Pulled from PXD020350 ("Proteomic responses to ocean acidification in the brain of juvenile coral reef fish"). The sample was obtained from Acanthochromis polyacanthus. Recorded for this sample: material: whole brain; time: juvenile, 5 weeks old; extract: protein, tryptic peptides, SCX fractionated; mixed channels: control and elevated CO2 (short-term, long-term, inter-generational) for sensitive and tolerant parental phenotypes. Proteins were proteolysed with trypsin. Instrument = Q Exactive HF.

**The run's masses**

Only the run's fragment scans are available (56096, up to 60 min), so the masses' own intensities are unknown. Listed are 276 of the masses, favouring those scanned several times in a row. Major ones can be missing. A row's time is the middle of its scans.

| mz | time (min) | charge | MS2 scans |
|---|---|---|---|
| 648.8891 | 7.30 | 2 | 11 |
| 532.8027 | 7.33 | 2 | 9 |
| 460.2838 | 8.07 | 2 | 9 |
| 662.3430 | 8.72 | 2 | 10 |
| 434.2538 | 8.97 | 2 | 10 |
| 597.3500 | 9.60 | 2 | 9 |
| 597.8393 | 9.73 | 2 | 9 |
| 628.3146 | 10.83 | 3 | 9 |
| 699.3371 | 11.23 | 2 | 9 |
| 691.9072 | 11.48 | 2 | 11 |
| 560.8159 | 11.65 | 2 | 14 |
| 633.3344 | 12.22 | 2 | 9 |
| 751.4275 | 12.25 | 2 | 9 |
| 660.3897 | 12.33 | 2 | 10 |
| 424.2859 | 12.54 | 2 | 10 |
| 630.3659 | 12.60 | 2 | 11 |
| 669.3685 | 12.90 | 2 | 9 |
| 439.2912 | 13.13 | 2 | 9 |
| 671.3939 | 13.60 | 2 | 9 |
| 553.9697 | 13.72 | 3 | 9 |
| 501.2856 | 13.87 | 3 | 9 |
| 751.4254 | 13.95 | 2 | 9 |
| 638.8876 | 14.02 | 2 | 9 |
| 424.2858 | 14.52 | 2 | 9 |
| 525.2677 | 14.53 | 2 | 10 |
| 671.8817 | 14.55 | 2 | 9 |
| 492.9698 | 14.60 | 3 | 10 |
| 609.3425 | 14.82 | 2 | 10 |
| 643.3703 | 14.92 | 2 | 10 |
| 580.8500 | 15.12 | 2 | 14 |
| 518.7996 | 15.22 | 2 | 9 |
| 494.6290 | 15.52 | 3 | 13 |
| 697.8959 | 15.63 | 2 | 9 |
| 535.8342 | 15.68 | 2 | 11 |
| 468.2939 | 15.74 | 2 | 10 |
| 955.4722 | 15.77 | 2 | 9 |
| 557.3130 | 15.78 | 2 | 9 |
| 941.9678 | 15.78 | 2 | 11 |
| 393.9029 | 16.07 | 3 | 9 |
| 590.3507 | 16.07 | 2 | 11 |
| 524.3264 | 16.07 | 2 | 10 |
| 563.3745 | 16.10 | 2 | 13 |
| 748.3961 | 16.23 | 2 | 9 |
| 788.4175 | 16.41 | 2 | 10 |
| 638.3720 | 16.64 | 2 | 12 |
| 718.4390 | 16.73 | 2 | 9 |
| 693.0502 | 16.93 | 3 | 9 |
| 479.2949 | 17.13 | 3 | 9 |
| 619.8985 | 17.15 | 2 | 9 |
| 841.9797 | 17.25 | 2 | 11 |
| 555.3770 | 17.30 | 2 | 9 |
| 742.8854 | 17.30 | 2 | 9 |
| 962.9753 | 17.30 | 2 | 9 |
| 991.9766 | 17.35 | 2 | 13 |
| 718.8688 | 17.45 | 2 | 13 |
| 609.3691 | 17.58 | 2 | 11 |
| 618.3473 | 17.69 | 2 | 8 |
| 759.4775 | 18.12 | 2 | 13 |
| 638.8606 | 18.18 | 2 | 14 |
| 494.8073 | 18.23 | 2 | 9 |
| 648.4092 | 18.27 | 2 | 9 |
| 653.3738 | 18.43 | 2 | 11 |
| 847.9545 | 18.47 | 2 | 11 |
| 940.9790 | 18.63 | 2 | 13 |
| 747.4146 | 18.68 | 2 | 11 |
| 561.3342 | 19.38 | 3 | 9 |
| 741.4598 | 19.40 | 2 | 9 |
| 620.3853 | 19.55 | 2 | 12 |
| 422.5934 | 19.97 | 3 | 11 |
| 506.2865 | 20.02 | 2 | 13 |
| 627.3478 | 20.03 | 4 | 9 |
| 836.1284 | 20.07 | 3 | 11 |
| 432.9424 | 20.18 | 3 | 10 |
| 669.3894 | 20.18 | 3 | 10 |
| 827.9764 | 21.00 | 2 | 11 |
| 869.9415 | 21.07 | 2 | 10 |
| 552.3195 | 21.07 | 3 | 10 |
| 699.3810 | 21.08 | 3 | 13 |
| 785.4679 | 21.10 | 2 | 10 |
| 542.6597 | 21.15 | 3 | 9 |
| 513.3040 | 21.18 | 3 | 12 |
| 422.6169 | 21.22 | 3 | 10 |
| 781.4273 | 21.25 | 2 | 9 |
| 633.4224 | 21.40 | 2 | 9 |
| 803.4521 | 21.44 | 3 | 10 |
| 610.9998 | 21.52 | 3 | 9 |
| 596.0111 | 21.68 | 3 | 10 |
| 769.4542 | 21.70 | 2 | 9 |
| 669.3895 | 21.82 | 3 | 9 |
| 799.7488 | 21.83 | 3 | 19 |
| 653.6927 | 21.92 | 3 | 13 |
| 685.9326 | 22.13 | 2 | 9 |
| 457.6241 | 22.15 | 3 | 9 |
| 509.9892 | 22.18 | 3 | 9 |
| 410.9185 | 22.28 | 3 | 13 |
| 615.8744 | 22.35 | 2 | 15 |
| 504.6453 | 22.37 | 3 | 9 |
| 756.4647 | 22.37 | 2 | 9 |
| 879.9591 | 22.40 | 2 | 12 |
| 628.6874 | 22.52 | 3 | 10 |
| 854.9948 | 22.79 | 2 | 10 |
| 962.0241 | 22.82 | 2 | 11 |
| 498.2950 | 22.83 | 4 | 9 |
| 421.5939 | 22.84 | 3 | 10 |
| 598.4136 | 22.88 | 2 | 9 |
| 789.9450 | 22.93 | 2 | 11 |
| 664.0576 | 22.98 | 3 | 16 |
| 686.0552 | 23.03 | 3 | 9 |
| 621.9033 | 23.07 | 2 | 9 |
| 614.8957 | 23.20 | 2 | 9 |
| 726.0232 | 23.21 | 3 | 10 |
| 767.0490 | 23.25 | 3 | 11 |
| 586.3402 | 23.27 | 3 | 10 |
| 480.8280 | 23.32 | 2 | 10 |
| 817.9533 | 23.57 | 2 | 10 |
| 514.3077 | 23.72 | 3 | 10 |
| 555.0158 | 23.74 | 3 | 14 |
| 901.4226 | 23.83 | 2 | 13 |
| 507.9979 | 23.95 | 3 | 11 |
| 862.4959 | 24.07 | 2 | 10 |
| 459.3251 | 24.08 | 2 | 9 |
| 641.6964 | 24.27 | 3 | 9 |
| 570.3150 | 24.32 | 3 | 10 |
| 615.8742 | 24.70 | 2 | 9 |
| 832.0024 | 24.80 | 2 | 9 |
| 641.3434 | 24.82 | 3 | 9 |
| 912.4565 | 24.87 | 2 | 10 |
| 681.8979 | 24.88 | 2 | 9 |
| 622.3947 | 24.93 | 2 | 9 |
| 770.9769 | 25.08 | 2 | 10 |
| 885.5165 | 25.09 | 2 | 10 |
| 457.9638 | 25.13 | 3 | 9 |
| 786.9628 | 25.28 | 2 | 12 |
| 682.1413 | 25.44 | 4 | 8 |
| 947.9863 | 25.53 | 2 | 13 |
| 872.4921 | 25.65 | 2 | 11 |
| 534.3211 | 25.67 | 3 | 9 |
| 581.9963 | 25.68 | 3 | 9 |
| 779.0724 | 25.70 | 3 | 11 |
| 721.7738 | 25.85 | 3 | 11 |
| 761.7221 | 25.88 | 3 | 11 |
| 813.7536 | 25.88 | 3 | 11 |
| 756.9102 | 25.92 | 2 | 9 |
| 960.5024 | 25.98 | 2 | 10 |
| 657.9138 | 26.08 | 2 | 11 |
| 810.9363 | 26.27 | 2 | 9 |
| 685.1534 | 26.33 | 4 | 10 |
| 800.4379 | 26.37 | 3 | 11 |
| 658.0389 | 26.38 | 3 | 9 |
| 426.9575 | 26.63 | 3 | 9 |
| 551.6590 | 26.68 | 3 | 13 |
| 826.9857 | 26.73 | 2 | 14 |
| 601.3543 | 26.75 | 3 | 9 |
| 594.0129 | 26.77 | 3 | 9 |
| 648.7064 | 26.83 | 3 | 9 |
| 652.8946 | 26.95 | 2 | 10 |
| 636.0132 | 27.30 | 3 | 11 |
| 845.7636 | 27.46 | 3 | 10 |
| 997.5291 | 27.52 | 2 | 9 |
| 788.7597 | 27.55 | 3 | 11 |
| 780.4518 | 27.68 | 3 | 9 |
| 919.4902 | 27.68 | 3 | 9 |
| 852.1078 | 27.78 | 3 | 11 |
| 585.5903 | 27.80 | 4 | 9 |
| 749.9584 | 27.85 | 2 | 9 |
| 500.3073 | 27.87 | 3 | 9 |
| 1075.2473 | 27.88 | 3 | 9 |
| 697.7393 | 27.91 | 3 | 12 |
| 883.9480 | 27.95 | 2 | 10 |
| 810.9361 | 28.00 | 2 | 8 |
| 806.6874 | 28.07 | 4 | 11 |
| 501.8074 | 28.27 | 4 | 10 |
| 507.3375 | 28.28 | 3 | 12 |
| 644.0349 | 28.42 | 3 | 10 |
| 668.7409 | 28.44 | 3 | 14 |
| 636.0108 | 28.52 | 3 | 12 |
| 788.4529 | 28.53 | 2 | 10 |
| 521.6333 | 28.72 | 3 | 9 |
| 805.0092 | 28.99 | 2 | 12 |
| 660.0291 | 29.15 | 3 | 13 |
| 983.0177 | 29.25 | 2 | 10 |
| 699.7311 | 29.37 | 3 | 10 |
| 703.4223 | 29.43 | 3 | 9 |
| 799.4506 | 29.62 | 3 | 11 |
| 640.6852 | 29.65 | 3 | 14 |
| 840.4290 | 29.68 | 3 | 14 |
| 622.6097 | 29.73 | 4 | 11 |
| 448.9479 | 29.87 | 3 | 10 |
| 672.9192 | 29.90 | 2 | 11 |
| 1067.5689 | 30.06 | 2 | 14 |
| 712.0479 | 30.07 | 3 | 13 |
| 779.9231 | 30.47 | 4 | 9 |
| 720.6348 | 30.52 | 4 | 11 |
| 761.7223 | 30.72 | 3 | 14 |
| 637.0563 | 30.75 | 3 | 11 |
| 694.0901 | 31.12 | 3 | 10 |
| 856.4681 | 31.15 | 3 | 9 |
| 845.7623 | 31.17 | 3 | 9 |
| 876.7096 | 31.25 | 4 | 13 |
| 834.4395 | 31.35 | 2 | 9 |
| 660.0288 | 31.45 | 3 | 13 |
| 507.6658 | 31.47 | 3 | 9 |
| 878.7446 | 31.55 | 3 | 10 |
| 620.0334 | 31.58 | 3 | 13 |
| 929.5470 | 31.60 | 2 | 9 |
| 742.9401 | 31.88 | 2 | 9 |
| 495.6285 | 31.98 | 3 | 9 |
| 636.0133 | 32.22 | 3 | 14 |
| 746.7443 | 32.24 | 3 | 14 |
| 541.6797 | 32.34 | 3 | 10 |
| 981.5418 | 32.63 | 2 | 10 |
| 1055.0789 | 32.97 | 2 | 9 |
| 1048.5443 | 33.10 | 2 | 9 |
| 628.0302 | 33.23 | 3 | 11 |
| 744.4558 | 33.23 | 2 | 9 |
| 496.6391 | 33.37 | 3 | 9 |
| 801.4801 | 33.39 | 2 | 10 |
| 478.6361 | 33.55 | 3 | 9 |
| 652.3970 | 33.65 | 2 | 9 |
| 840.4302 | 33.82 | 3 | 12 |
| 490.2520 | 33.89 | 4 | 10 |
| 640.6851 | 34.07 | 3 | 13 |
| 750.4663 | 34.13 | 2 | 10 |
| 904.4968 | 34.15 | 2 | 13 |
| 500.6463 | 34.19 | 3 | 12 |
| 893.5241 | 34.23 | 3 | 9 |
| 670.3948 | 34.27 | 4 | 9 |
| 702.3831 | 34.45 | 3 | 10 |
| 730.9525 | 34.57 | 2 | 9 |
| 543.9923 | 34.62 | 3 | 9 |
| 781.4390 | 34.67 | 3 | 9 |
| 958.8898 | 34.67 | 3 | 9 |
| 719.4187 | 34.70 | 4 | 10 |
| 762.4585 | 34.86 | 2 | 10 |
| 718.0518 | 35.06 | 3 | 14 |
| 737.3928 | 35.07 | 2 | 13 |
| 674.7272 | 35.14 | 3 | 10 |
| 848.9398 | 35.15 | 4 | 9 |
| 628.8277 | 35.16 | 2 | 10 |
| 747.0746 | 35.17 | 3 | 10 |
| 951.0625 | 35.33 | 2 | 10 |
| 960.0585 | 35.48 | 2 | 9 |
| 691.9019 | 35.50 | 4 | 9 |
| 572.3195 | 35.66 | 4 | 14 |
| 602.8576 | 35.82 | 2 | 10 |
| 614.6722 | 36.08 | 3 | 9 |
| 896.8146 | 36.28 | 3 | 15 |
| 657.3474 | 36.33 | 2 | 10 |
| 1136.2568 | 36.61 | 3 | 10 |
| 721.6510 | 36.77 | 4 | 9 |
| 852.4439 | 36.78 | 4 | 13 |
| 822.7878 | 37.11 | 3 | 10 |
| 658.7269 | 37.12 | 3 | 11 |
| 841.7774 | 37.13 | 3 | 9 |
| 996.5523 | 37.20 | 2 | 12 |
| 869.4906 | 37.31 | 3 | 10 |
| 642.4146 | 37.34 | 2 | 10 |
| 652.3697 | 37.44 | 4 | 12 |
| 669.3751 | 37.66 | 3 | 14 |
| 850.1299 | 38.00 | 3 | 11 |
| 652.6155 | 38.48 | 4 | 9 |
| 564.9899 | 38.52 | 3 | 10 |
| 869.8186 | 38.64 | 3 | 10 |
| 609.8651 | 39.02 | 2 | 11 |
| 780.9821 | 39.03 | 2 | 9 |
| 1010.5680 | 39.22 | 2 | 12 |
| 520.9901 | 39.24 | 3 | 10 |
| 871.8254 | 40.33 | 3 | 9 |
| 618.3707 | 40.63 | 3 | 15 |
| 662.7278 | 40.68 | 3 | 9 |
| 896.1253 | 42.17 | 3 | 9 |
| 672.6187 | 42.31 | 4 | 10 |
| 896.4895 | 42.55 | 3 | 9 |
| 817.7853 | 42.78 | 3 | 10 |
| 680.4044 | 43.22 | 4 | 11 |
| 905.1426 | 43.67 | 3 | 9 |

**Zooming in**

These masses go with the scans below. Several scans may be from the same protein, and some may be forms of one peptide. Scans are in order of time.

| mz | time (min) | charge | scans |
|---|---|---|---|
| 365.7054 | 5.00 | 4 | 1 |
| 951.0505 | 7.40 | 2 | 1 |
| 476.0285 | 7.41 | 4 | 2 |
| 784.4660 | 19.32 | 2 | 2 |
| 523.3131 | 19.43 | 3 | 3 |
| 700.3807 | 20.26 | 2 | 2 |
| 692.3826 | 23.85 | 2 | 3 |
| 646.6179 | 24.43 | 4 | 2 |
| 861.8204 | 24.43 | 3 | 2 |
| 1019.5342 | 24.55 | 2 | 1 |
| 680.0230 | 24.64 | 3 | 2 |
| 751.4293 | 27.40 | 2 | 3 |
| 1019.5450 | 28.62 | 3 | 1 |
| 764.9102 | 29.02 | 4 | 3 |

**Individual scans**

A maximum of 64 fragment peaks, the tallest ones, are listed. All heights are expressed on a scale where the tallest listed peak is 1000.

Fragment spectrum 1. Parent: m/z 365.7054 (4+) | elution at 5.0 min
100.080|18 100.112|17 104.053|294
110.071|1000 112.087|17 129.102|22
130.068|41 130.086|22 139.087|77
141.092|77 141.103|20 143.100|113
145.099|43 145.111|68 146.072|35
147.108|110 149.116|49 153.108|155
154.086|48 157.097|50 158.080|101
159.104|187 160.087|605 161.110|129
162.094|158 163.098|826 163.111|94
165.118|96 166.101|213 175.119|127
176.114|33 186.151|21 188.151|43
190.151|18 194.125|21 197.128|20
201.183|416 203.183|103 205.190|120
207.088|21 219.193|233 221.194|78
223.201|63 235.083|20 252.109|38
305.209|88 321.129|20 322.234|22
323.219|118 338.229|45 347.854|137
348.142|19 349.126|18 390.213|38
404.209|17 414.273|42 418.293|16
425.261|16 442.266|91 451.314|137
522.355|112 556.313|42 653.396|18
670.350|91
Ranking: {"(itraq8)-HNNHMAK(itraq8)": 0.99}
Peak labels:
* 110.071 = imm(H)
* 104.053 = imm(M)
* 451.314 = y_1
* 522.355 = y_2
* 670.350 = b_3
* 442.266 = b_1
* 305.209 = whole tag
* 414.273 = a_1
* 556.313 = b_2
* 653.396 = y_3
* 404.209 = b_4++

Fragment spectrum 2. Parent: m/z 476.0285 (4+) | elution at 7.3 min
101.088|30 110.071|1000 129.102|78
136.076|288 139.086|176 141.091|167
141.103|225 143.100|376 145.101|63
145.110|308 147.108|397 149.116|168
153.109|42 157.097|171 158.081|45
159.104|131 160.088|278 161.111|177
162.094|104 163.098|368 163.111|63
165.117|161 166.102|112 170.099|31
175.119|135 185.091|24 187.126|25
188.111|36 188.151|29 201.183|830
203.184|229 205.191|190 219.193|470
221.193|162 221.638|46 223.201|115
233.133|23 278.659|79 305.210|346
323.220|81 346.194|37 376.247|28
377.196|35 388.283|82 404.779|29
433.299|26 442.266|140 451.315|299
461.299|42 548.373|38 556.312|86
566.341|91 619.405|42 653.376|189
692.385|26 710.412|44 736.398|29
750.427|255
Ranking: {"(itraq8)-HGGYK(itraq8)PSDK(itraq8)": 0.99}
Peak labels:
* 110.071 = imm(H)
* 305.210 = whole tag
* 451.315 = y_1
* 136.076 = imm(Y)
* 750.427 = y_4
* 653.376 = y_3
* 442.266 = b_1
* 566.341 = y_2
* 556.312 = b_3
* 278.659 = b_3++
* 221.638 = b_1++
* 710.412 = internal GGYK(itraq8)

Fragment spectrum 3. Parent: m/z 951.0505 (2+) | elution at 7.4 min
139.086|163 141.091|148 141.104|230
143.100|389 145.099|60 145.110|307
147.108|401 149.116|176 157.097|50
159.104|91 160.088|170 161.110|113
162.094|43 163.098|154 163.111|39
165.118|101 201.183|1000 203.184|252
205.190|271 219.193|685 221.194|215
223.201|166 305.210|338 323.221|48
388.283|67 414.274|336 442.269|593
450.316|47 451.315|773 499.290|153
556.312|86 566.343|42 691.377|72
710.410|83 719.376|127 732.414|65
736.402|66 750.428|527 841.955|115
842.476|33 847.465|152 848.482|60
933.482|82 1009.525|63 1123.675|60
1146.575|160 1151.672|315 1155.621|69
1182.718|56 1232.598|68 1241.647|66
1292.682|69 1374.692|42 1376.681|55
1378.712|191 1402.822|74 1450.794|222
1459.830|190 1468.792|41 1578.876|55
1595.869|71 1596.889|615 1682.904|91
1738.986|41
Same neutral mass as scan 2, at another charge and at about the same time. Recurring here: that scan's b_1, b_3, y_1, y_2 and y_4.
Ranking: {"(itraq8)-HGGYK(itraq8)PSDK(itraq8)": 0.99}
Peak labels:
* 451.315 = y_1
* 442.269 = b_1
* 750.428 = y_4
* 305.210 = whole tag
* 414.274 = a_1
* 1151.672 = b_5
* 1450.794 = b_8
* 1459.830 = y_8
* 499.290 = b_2
* 719.376 = b_4
* 556.312 = b_3
* 710.410 = internal GGYK(itraq8)
* 1402.822 = y_7
* 691.377 = a_4
* 732.414 = y_4-H2O
* 1123.675 = a_5
* 1182.718 = y_5
* 566.343 = y_2

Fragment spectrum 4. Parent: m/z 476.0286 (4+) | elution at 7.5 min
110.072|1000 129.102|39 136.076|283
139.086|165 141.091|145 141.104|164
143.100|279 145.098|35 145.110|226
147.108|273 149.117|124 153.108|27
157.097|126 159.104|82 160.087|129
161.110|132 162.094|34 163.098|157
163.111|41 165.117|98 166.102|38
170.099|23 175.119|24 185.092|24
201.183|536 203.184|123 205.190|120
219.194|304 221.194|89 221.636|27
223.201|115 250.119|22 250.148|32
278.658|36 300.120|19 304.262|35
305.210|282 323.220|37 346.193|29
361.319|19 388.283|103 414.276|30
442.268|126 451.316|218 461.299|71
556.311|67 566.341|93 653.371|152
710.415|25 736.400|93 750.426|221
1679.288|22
Same precursor as scan 2 and at about the same time. The peaks in common include that scan's b_1, b_1++, b_3, b_3++, y_1, y_2, y_3 and y_4.
Ranking: {"(itraq8)-HGGYK(itraq8)PSDK(itraq8)": 0.99}
Peak labels:
* 110.072 = imm(H)
* 136.076 = imm(Y)
* 305.210 = whole tag
* 750.426 = y_4
* 451.316 = y_1
* 653.371 = y_3
* 442.268 = b_1
* 566.341 = y_2
* 556.311 = b_3
* 278.658 = b_3++
* 250.148 = b_2++
* 414.276 = a_1
* 221.636 = b_1++

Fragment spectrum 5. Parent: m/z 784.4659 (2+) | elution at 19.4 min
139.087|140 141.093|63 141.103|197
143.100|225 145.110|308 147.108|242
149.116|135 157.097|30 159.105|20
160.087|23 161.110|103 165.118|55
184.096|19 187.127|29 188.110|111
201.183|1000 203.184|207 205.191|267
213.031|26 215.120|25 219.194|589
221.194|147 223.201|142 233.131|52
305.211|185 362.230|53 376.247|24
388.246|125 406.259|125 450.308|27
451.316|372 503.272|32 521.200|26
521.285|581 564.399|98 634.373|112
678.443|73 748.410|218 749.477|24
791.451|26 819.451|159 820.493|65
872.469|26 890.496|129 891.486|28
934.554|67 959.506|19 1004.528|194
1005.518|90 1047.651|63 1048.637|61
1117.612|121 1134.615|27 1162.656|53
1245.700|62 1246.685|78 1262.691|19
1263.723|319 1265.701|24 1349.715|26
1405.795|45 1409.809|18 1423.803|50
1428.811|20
Ranking: {"(itraq8)-TDLNAANLK(itraq8)": 0.99}
Peak labels:
* 521.285 = b_2
* 451.316 = y_1
* 748.410 = b_4
* 1004.528 = b_7
* 305.211 = whole tag
* 819.451 = b_5
* 890.496 = b_6
* 406.259 = b_1
* 1117.612 = b_8
* 634.373 = b_3
* 564.399 = y_2
* 678.443 = y_3
* 934.554 = y_6
* 1047.651 = y_7
* 1162.656 = y_8
* 503.272 = b_2-H2O
* 872.469 = b_6-H2O
* 791.451 = a_5
* 749.477 = y_4

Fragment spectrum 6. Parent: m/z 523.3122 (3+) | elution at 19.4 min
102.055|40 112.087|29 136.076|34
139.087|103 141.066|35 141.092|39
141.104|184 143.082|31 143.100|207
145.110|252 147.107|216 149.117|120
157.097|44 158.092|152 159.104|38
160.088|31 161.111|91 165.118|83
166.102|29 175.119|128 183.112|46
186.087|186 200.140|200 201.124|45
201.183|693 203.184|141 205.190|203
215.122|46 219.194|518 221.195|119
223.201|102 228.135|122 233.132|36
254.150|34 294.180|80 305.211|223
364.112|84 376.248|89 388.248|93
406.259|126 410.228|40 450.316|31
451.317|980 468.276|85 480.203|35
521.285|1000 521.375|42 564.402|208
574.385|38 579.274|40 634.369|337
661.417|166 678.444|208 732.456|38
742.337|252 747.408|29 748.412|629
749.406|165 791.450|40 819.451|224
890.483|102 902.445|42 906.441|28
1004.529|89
The same neutral mass as scan 5, in a different charge state and at about the same time. The peaks in common include that scan's b_3, b_4, b_5, b_6, b_7, y_1, y_2 and y_3.
Ranking: {"(itraq8)-TDLNAANLK(itraq8)": 0.99}
Peak labels:
* 521.285 = b_2
* 451.317 = y_1
* 748.412 = b_4
* 634.369 = b_3
* 819.451 = b_5
* 305.211 = whole tag
* 564.402 = y_2
* 678.444 = y_3
* 200.140 = internal LN-CO
* 186.087 = internal NA
* 661.417 = y_3-NH3
* 158.092 = internal NA-CO
* 406.259 = b_1
* 228.135 = internal LN
* 890.483 = b_6
* 1004.529 = b_7
* 791.450 = a_5
* 732.456 = y_4-NH3
* 143.082 = internal AA

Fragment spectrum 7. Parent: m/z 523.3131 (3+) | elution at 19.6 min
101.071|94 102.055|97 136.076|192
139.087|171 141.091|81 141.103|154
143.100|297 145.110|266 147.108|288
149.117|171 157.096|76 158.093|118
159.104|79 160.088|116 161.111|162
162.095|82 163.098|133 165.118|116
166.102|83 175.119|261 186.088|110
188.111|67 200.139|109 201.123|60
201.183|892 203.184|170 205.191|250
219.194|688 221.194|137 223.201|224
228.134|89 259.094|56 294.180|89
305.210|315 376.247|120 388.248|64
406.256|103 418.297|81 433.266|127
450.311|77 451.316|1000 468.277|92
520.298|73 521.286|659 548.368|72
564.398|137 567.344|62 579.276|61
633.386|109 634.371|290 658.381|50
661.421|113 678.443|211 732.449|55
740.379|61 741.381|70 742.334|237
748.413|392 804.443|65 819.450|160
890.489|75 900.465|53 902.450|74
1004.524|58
The same neutral mass as scan 5, at another charge and at about the same time. Recurring here: that scan's b_3, b_4, b_5, b_6, b_7, y_1, y_2 and y_3.
Ranking: {"(itraq8)-TDLNAANLK(itraq8)": 0.99}
Peak labels:
* 451.316 = y_1
* 521.286 = b_2
* 748.413 = b_4
* 305.210 = whole tag
* 634.371 = b_3
* 678.443 = y_3
* 819.450 = b_5
* 564.398 = y_2
* 661.421 = y_3-NH3
* 406.256 = b_1
* 890.489 = b_6
* 1004.524 = b_7
* 732.449 = y_4-NH3

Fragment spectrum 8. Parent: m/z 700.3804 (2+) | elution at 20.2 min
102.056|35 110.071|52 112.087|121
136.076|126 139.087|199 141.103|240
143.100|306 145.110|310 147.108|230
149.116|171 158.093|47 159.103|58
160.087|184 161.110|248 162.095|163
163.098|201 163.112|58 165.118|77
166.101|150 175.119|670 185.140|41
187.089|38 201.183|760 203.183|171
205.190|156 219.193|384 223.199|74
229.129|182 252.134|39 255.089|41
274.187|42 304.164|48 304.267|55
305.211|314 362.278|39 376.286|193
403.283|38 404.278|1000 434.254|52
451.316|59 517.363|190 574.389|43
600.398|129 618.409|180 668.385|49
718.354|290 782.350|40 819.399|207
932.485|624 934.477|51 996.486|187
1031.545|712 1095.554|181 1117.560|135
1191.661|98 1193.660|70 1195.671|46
Ranking: {"(itraq8)-VLTPAM(ox)YER": 0.99}
Peak labels:
* 404.278 = b_1
* 175.119 = y_1
* 932.485 = y_8-CH4SO
* 305.211 = whole tag
* 718.354 = y_6-CH4SO
* 819.399 = y_7-CH4SO
* 376.286 = a_1
* 517.363 = b_2
* 996.486 = y_8
* 618.409 = b_3
* 600.398 = b_3-H2O
* 136.076 = imm(Y)
* 112.087 = imm(R-NH3)
* 668.385 = prec-CH4SO++
* 304.164 = y_2
* 158.093 = y_1-NH3
* 782.350 = y_6
* 102.056 = imm(E)

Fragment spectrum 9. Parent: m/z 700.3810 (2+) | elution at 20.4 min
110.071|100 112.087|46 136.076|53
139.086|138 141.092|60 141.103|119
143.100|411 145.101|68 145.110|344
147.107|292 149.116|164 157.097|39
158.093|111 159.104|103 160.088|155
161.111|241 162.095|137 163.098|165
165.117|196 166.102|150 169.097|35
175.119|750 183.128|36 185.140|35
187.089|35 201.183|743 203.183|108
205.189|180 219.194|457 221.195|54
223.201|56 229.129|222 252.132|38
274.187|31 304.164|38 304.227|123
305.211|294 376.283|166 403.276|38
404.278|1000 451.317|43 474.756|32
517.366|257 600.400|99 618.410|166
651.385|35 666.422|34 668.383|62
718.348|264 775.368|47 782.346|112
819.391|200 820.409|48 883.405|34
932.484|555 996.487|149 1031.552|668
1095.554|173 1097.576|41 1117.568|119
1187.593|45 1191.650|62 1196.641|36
Same precursor as scan 8 and at about the same time. Recurring here: scan 8's b_1, b_2, b_3, y_1, y_2, y_6 and y_8.
Ranking: {"(itraq8)-VLTPAM(ox)YER": 0.99}
Peak labels:
* 404.278 = b_1
* 175.119 = y_1
* 932.484 = y_8-CH4SO
* 305.211 = whole tag
* 718.348 = y_6-CH4SO
* 517.366 = b_2
* 376.283 = a_1
* 618.410 = b_3
* 996.487 = y_8
* 782.346 = y_6
* 158.093 = y_1-NH3
* 600.400 = b_3-H2O
* 668.383 = prec-CH4SO++
* 136.076 = imm(Y)
* 112.087 = imm(R-NH3)
* 304.164 = y_2
* 883.405 = y_7

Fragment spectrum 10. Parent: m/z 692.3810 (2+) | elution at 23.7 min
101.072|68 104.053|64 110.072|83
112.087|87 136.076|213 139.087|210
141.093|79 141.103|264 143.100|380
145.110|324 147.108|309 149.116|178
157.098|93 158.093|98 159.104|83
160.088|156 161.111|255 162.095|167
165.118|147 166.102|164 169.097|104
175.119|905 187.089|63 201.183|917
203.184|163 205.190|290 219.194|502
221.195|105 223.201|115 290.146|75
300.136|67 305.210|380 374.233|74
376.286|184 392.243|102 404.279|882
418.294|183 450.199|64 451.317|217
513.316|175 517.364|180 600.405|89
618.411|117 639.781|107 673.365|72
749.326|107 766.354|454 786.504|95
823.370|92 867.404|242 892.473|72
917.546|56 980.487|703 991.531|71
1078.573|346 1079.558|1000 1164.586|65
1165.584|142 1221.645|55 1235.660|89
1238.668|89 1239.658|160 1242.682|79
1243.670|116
Compared with scan 8, this peptide measures about 16.00 Da lighter. Recurring here: that scan's b_1, b_2, b_3 and y_1. Shifted by that mass: that scan's y_6 to 766.354, y_8 to 980.487.
Ranking: {"(itraq8)-VLTPAMYER": 0.99}
Peak labels:
* 175.119 = y_1
* 404.279 = b_1
* 980.487 = y_8
* 766.354 = y_6
* 305.210 = whole tag
* 867.404 = y_7
* 136.076 = imm(Y)
* 376.286 = a_1
* 517.364 = b_2
* 618.411 = b_3
* 749.326 = y_6-NH3
* 158.093 = y_1-NH3
* 786.504 = b_5
* 600.405 = b_3-H2O
* 112.087 = imm(R-NH3)
* 300.136 = internal PAM
* 104.053 = imm(M)
* 450.199 = y_3-NH3
* 917.546 = b_6

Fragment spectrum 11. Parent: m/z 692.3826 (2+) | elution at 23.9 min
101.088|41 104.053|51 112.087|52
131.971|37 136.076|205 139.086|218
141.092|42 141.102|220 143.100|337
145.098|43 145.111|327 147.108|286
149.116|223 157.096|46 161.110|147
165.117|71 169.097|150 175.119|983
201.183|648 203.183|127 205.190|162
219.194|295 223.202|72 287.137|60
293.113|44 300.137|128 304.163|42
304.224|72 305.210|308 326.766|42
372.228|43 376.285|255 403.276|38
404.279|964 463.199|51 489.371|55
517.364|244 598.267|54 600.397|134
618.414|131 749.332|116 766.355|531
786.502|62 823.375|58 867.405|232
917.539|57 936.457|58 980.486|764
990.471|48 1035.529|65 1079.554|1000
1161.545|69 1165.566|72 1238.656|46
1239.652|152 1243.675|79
The same precursor as scan 10 and at about the same time. The peaks in common include that scan's b_2, b_3, b_5, b_6, y_1, y_6, y_7 and y_8.
Ranking: {"(itraq8)-VLTPAMYER": 0.99}
Peak labels:
* 175.119 = y_1
* 404.279 = b_1
* 980.486 = y_8
* 766.355 = y_6
* 305.210 = whole tag
* 376.285 = a_1
* 517.364 = b_2
* 867.405 = y_7
* 141.102 = internal PA-CO
* 136.076 = imm(Y)
* 169.097 = internal PA
* 600.397 = b_3-H2O
* 618.414 = b_3
* 300.137 = internal PAM
* 749.332 = y_6-NH3
* 786.502 = b_5
* 287.137 = y_2-NH3
* 917.539 = b_6
* 489.371 = a_2
* 598.267 = y_4
* 112.087 = imm(R-NH3)
* 104.053 = imm(M)
* 463.199 = internal PAMY
* 293.113 = internal YE
* 304.163 = y_2

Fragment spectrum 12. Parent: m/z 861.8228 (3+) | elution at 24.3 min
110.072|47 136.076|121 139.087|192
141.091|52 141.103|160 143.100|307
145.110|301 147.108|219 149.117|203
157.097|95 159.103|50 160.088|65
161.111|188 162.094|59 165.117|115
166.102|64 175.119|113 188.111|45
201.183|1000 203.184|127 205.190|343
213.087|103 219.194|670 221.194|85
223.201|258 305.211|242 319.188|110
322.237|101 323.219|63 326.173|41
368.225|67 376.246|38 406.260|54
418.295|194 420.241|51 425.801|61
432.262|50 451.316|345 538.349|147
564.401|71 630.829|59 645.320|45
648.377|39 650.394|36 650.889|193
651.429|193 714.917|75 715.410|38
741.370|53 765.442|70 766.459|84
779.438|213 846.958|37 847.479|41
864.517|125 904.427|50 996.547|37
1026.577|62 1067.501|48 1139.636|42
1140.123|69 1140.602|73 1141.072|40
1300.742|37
Ranking: {"(itraq8)-LK(itraq8)FTSDQEYPDLSK(itraq8)": 0.99}
Peak labels:
* 451.316 = y_1
* 305.211 = whole tag
* 779.438 = b_8++
* 418.295 = b_1
* 651.429 = y_3
* 650.889 = b_6++
* 538.349 = y_2
* 136.076 = imm(Y)
* 766.459 = y_4
* 714.917 = b_7++
* 1026.577 = y_6
* 425.801 = b_2++
* 432.262 = y_5++

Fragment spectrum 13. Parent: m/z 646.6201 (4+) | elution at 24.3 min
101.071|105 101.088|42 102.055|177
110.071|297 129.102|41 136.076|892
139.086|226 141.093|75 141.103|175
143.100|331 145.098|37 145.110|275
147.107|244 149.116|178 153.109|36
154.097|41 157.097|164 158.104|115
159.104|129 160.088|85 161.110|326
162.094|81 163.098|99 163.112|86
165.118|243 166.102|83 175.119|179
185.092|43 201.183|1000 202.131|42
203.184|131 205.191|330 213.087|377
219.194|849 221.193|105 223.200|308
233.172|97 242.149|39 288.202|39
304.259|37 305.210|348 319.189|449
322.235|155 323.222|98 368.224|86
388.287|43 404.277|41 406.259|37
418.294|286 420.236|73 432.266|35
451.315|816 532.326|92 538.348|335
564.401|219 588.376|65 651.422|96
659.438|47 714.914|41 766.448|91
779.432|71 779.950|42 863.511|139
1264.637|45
The same neutral mass as scan 12, in a different charge state and at about the same time. The peaks in common include scan 12's b_1, b_7++, b_8++, y_1, y_2, y_3, y_4 and y_5++.
Ranking: {"(itraq8)-LK(itraq8)FTSDQEYPDLSK(itraq8)": 0.90}
Peak labels:
* 136.076 = imm(Y)
* 451.315 = y_1
* 305.210 = whole tag
* 538.348 = y_2
* 418.294 = b_1
* 102.055 = imm(E)
* 863.511 = y_5
* 101.071 = imm(Q)
* 651.422 = y_3
* 766.448 = y_4
* 779.432 = b_8++
* 714.914 = b_7++
* 432.266 = y_5++

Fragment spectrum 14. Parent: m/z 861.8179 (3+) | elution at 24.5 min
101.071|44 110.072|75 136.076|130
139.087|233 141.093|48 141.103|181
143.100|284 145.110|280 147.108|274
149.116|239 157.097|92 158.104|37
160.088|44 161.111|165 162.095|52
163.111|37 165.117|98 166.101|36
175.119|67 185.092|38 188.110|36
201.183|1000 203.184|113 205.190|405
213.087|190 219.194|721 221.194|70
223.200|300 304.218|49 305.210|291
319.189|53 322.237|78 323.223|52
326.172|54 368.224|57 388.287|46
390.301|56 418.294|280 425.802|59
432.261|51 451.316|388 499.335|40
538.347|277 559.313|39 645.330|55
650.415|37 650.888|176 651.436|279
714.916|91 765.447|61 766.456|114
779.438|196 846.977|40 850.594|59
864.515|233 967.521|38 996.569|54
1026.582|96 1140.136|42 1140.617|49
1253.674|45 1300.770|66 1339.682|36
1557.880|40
Same precursor as scan 12 and at about the same time. Recurring here: that scan's b_7++, b_8++, y_1, y_2, y_3, y_4, y_5++ and y_6.
Ranking: {"(itraq8)-LK(itraq8)FTSDQEYPDLSK(itraq8)": 0.99}
Peak labels:
* 451.316 = y_1
* 305.210 = whole tag
* 418.294 = b_1
* 651.436 = y_3
* 538.347 = y_2
* 779.438 = b_8++
* 650.888 = b_6++
* 136.076 = imm(Y)
* 766.456 = y_4
* 1026.582 = y_6
* 714.916 = b_7++
* 1300.770 = b_6
* 425.802 = b_2++
* 850.594 = b_2
* 390.301 = a_1
* 326.172 = internal PDL
* 432.261 = y_5++
* 101.071 = imm(Q)
* 1557.880 = b_8
* 499.335 = b_3++

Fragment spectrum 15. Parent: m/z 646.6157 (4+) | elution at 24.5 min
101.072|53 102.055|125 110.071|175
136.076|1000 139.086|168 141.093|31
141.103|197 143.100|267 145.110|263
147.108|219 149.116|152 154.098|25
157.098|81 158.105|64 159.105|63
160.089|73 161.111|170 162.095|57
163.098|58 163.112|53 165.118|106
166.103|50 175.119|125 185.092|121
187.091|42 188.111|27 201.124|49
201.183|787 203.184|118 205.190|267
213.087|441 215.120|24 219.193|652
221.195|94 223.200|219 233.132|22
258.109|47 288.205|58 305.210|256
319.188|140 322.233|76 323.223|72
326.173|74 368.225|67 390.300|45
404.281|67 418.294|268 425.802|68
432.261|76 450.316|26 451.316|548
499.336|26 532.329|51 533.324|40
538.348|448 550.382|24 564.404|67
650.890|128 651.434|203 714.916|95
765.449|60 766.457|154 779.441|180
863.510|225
Same neutral mass as scan 14, in a different charge state and at about the same time. The peaks in common include scan 14's b_6++, b_7++, b_8++, y_1, y_2, y_3, y_4 and y_5++.
Ranking: {"(itraq8)-LK(itraq8)FTSDQEYPDLSK(itraq8)": 0.99}
Peak labels:
* 136.076 = imm(Y)
* 451.316 = y_1
* 538.348 = y_2
* 418.294 = b_1
* 305.210 = whole tag
* 863.510 = y_5
* 651.434 = y_3
* 779.441 = b_8++
* 766.457 = y_4
* 650.890 = b_6++
* 102.055 = imm(E)
* 714.916 = b_7++
* 432.261 = y_5++
* 326.173 = internal PDL
* 425.802 = b_2++
* 101.072 = imm(Q)
* 390.300 = a_1
* 499.336 = b_3++

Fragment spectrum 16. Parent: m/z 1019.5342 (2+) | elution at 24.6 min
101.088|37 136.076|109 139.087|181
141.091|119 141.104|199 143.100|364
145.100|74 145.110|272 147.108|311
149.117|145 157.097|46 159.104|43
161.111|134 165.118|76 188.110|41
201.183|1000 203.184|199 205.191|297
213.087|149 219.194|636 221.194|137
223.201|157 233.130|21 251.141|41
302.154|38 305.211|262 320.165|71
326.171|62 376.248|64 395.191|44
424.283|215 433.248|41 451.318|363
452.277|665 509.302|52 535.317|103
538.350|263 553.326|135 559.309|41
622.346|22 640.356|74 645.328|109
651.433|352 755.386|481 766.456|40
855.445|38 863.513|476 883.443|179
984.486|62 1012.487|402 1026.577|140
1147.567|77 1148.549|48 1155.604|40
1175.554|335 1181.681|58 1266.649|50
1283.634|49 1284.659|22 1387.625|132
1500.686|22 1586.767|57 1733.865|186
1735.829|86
Compared with scan 14, this peptide measures about 545.38 Da lighter. The peaks in common include that scan's y_1, y_2, y_3, y_4 and y_6. Shifted by that mass: that scan's b_6 to 755.386 (b_4 here), b_8 to 1012.487 (b_6 here).
Ranking: {"(itraq8)-FTSDQEYPDLSK(itraq8)": 0.99}
Peak labels:
* 452.277 = b_1
* 755.386 = b_4
* 863.513 = y_5
* 1012.487 = b_6
* 451.318 = y_1
* 651.433 = y_3
* 1175.554 = b_7
* 538.350 = y_2
* 305.211 = whole tag
* 424.283 = a_1
* 883.443 = b_5
* 213.087 = internal PD
* 1026.577 = y_6
* 553.326 = b_2
* 1387.625 = b_9
* 136.076 = imm(Y)
* 535.317 = b_2-H2O
* 640.356 = b_3
* 984.486 = a_6
* 326.171 = internal PDL
* 1586.767 = y_11
* 1266.649 = y_8-NH3
* 766.456 = y_4
* 1155.604 = y_7
* 855.445 = a_5
* 622.346 = b_3-H2O

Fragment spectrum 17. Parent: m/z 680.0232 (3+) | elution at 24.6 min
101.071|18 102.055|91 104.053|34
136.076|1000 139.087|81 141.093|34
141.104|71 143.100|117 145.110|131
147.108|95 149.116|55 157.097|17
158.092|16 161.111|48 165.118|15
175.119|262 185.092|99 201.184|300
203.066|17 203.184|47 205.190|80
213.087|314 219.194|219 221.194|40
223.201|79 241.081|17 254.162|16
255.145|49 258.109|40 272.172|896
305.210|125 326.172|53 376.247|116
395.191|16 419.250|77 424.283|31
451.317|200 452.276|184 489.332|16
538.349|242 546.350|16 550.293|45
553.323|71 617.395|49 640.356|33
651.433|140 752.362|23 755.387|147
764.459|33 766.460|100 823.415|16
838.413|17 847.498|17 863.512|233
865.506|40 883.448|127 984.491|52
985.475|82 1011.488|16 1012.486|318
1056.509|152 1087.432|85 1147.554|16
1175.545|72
Same neutral mass as scan 16, in a different charge state and at about the same time. Recurring here: that scan's b_5, b_6, b_7, y_1, y_2, y_3, y_4 and y_5.
Ranking: {"(itraq8)-FTSDQEYPDLSK(itraq8)": 0.99}
Peak labels:
* 136.076 = imm(Y)
* 1012.486 = b_6
* 538.349 = y_2
* 863.512 = y_5
* 451.317 = y_1
* 452.276 = b_1
* 755.387 = b_4
* 651.433 = y_3
* 883.448 = b_5
* 305.210 = whole tag
* 766.460 = y_4
* 102.055 = imm(E)
* 1175.545 = b_7
* 553.323 = b_2
* 326.172 = internal PDL
* 984.491 = a_6
* 640.356 = b_3
* 424.283 = a_1
* 101.071 = imm(Q)
* 1147.554 = a_7

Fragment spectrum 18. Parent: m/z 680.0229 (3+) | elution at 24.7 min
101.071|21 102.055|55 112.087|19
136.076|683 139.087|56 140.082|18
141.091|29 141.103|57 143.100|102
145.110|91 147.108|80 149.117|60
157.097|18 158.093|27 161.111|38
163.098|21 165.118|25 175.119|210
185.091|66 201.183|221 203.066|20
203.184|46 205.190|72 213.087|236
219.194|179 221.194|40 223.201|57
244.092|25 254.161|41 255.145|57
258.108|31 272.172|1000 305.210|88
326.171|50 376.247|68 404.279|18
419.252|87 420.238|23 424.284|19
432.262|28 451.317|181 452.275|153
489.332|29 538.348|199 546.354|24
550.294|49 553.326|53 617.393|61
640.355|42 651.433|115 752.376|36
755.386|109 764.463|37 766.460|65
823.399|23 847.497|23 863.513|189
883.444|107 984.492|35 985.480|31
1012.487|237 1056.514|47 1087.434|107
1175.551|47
The same precursor as scan 17 and at about the same time. The peaks in common include scan 17's b_5, b_6, b_7, y_1, y_2, y_3, y_4 and y_5.
Ranking: {"(itraq8)-FTSDQEYPDLSK(itraq8)": 0.99}
Peak labels:
* 136.076 = imm(Y)
* 1012.487 = b_6
* 538.348 = y_2
* 863.513 = y_5
* 451.317 = y_1
* 452.275 = b_1
* 651.433 = y_3
* 755.386 = b_4
* 883.444 = b_5
* 305.210 = whole tag
* 766.460 = y_4
* 102.055 = imm(E)
* 553.326 = b_2
* 326.171 = internal PDL
* 1175.551 = b_7
* 640.355 = b_3
* 984.492 = a_6
* 432.262 = y_5++
* 101.071 = imm(Q)
* 424.284 = a_1

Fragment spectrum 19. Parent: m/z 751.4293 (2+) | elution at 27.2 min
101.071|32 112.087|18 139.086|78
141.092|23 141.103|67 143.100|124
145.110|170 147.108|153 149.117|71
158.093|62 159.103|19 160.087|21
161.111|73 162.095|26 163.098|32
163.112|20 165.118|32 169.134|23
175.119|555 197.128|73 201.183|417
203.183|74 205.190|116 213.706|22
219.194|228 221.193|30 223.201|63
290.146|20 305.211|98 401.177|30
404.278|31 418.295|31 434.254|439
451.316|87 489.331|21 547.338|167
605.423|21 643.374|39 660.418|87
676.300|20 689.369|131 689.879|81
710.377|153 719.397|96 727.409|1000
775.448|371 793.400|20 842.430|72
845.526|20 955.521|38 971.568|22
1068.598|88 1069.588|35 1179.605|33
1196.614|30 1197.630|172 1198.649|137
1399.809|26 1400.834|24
Ranking: {"(itraq8)-ELLDPVIQDR": 0.99}
Peak labels:
* 727.409 = y_6
* 175.119 = y_1
* 434.254 = b_1
* 775.448 = b_4
* 547.338 = b_2
* 710.377 = y_6-NH3
* 305.211 = whole tag
* 1068.598 = y_9
* 660.418 = b_3
* 197.128 = internal PV
* 842.430 = y_7
* 158.093 = y_1-NH3
* 955.521 = y_8
* 101.071 = imm(Q)
* 401.177 = y_3-NH3
* 169.134 = internal PV-CO
* 971.568 = b_6
* 290.146 = y_2
* 112.087 = imm(R-NH3)

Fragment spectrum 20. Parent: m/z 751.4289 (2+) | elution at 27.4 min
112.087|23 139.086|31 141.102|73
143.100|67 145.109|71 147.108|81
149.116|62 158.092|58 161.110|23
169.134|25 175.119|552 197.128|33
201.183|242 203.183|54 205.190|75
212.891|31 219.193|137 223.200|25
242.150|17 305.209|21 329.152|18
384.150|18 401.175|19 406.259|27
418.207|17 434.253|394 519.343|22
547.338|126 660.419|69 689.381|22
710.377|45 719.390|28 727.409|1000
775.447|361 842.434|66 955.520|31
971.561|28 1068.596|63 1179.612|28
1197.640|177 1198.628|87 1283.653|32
Same precursor as scan 19 and at about the same time. Recurring here: that scan's b_3, b_4, b_6, y_1, y_6, y_7, y_8 and y_9.
Ranking: {"(itraq8)-ELLDPVIQDR": 0.99}
Peak labels:
* 727.409 = y_6
* 175.119 = y_1
* 434.253 = b_1
* 775.447 = b_4
* 547.338 = b_2
* 660.419 = b_3
* 842.434 = y_7
* 1068.596 = y_9
* 158.092 = y_1-NH3
* 710.377 = y_6-NH3
* 197.128 = internal PV
* 955.520 = y_8
* 971.561 = b_6
* 406.259 = a_1
* 169.134 = internal PV-CO
* 112.087 = imm(R-NH3)
* 519.343 = a_2
* 305.209 = whole tag
* 401.175 = y_3-NH3
* 242.150 = internal IQ
* 418.207 = y_3

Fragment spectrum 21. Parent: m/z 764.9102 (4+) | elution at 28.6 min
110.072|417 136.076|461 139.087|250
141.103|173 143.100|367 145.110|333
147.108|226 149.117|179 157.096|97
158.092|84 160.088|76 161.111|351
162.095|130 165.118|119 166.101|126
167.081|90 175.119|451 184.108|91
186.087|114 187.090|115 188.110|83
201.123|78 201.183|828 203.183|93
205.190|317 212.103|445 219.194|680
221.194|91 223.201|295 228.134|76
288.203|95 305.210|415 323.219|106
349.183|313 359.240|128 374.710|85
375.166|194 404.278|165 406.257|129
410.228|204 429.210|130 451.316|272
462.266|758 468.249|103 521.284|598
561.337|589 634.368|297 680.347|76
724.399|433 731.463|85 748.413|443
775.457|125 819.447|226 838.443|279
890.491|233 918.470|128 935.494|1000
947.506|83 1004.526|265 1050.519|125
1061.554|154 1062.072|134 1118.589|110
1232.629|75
Against scan 7, the neutral mass is about 1488.69 Da heavier. Recurring here: that scan's b_1, b_2, b_3, b_4, b_5, b_6 and b_7.
Ranking: {"(itraq8)-TDLNAANLK(itraq8)GGDDLDPNYVLSSR": 0.99}
Peak labels:
* 935.494 = y_8
* 462.266 = y_4
* 521.284 = b_2
* 561.337 = y_5
* 136.076 = imm(Y)
* 175.119 = y_1
* 212.103 = internal PN
* 748.413 = b_4
* 724.399 = y_6
* 305.210 = whole tag
* 349.183 = y_3
* 634.368 = b_3
* 838.443 = y_7
* 1004.526 = b_7
* 890.491 = b_6
* 819.447 = b_5
* 375.166 = internal PNY
* 1061.554 = b_15++
* 406.257 = b_1
* 918.470 = y_8-NH3
* 1050.519 = y_9
* 775.457 = b_9++
* 186.087 = internal NA
* 468.249 = y_8++
* 184.108 = internal PN-CO
* 158.092 = y_1-NH3
* 947.506 = b_13++
* 201.123 = internal LS
* 228.134 = internal LN

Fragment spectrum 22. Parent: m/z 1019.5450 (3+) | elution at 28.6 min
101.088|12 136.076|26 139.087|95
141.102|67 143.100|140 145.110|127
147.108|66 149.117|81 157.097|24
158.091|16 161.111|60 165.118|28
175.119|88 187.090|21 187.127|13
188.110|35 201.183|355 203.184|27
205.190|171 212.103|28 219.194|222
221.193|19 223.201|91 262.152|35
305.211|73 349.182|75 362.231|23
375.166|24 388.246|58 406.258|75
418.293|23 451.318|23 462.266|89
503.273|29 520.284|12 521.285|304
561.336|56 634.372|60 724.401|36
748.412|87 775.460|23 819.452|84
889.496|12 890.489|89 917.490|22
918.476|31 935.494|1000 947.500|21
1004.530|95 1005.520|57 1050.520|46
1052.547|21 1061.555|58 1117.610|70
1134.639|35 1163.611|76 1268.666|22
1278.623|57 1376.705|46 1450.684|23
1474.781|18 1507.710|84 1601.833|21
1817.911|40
The same neutral mass as scan 21, in a different charge state and at about the same time. Recurring here: that scan's b_15++, y_1, y_3, y_4, y_5, y_6, y_8 and y_9.
Ranking: {"(itraq8)-TDLNAANLK(itraq8)GGDDLDPNYVLSSR": 0.99}
Peak labels:
* 935.494 = y_8
* 521.285 = b_2
* 1004.530 = b_7
* 890.489 = b_6
* 462.266 = y_4
* 175.119 = y_1
* 748.412 = b_4
* 819.452 = b_5
* 1507.710 = y_14
* 1163.611 = y_10
* 349.182 = y_3
* 406.258 = b_1
* 305.211 = whole tag
* 1117.610 = b_8
* 634.372 = b_3
* 1061.555 = b_15++
* 1278.623 = y_11
* 561.336 = y_5
* 1050.520 = y_9
* 724.401 = y_6
* 262.152 = y_2
* 918.476 = y_8-NH3
* 503.273 = b_2-H2O
* 212.103 = internal PN
* 136.076 = imm(Y)
* 375.166 = internal PNY
* 775.460 = b_9++
* 1450.684 = y_13
* 917.490 = y_8-H2O
* 1268.666 = y_21++
* 947.500 = b_13++
* 1052.547 = b_15-H2O++
* 158.091 = y_1-NH3

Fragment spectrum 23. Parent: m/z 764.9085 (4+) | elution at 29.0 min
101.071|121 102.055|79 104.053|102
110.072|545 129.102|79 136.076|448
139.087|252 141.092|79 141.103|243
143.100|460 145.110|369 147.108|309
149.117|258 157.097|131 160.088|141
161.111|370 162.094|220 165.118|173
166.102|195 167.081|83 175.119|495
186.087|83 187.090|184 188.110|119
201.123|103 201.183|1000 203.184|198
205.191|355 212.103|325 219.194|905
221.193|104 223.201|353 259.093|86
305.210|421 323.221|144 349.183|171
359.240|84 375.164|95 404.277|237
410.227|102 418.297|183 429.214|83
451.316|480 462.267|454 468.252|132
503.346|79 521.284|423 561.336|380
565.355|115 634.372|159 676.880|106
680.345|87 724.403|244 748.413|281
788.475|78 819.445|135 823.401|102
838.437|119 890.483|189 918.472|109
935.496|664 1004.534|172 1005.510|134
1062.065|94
Same precursor as scan 21 and at about the same time. The peaks in common include scan 21's y_1, y_3, y_4, y_5, y_6, y_7, y_8 and y_8++.
Ranking: {"(itraq8)-TDLNAANLK(itraq8)GGDDLDPNYVLSSR": 0.99}
Peak labels:
* 935.496 = y_8
* 175.119 = y_1
* 462.267 = y_4
* 136.076 = imm(Y)
* 521.284 = b_2
* 305.210 = whole tag
* 561.336 = y_5
* 748.413 = b_4
* 724.403 = y_6
* 890.483 = b_6
* 1004.534 = b_7
* 349.183 = y_3
* 634.372 = b_3
* 819.445 = b_5
* 468.252 = y_8++
* 838.437 = y_7
* 918.472 = y_8-NH3
* 375.164 = internal PNY

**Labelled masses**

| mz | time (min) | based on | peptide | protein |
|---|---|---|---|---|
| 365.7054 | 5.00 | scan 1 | (itraq8)-HNNHMAK(itraq8) | CKB |
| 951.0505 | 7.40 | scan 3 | (itraq8)-HGGYK(itraq8)PSDK(itraq8) | CKB |
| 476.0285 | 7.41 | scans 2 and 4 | (itraq8)-HGGYK(itraq8)PSDK(itraq8) | CKB |
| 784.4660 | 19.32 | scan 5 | (itraq8)-TDLNAANLK(itraq8) | CKB |
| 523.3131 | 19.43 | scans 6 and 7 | (itraq8)-TDLNAANLK(itraq8) | CKB |
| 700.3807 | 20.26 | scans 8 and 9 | (itraq8)-VLTPAM(ox)YER | CKB |
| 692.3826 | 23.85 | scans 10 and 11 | (itraq8)-VLTPAMYER | CKB |
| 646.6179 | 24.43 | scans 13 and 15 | (itraq8)-LK(itraq8)FTSDQEYPDLSK(itraq8) | CKB |
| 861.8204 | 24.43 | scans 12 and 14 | (itraq8)-LK(itraq8)FTSDQEYPDLSK(itraq8) | CKB |
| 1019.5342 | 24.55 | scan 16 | (itraq8)-FTSDQEYPDLSK(itraq8) | CKB |
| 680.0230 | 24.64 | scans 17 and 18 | (itraq8)-FTSDQEYPDLSK(itraq8) | CKB |
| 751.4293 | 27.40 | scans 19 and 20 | (itraq8)-ELLDPVIQDR | CKB |
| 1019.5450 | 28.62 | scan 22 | (itraq8)-TDLNAANLK(itraq8)GGDDLDPNYVLSSR | CKB |
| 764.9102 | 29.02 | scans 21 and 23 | (itraq8)-TDLNAANLK(itraq8)GGDDLDPNYVLSSR | CKB |

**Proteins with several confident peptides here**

- Scans 1, 2, 3, 4, 5, 6, 7, 8, 9, 10, 11, 12, 13, 14, 15, 16, 17, 18, 19, 20, 21, 22 and 23: 8 peptides of creatine kinase (CKB, A0A3Q1GU17). These scans cover residues 71-100, 146-164 and 167-189 of its 440 residues.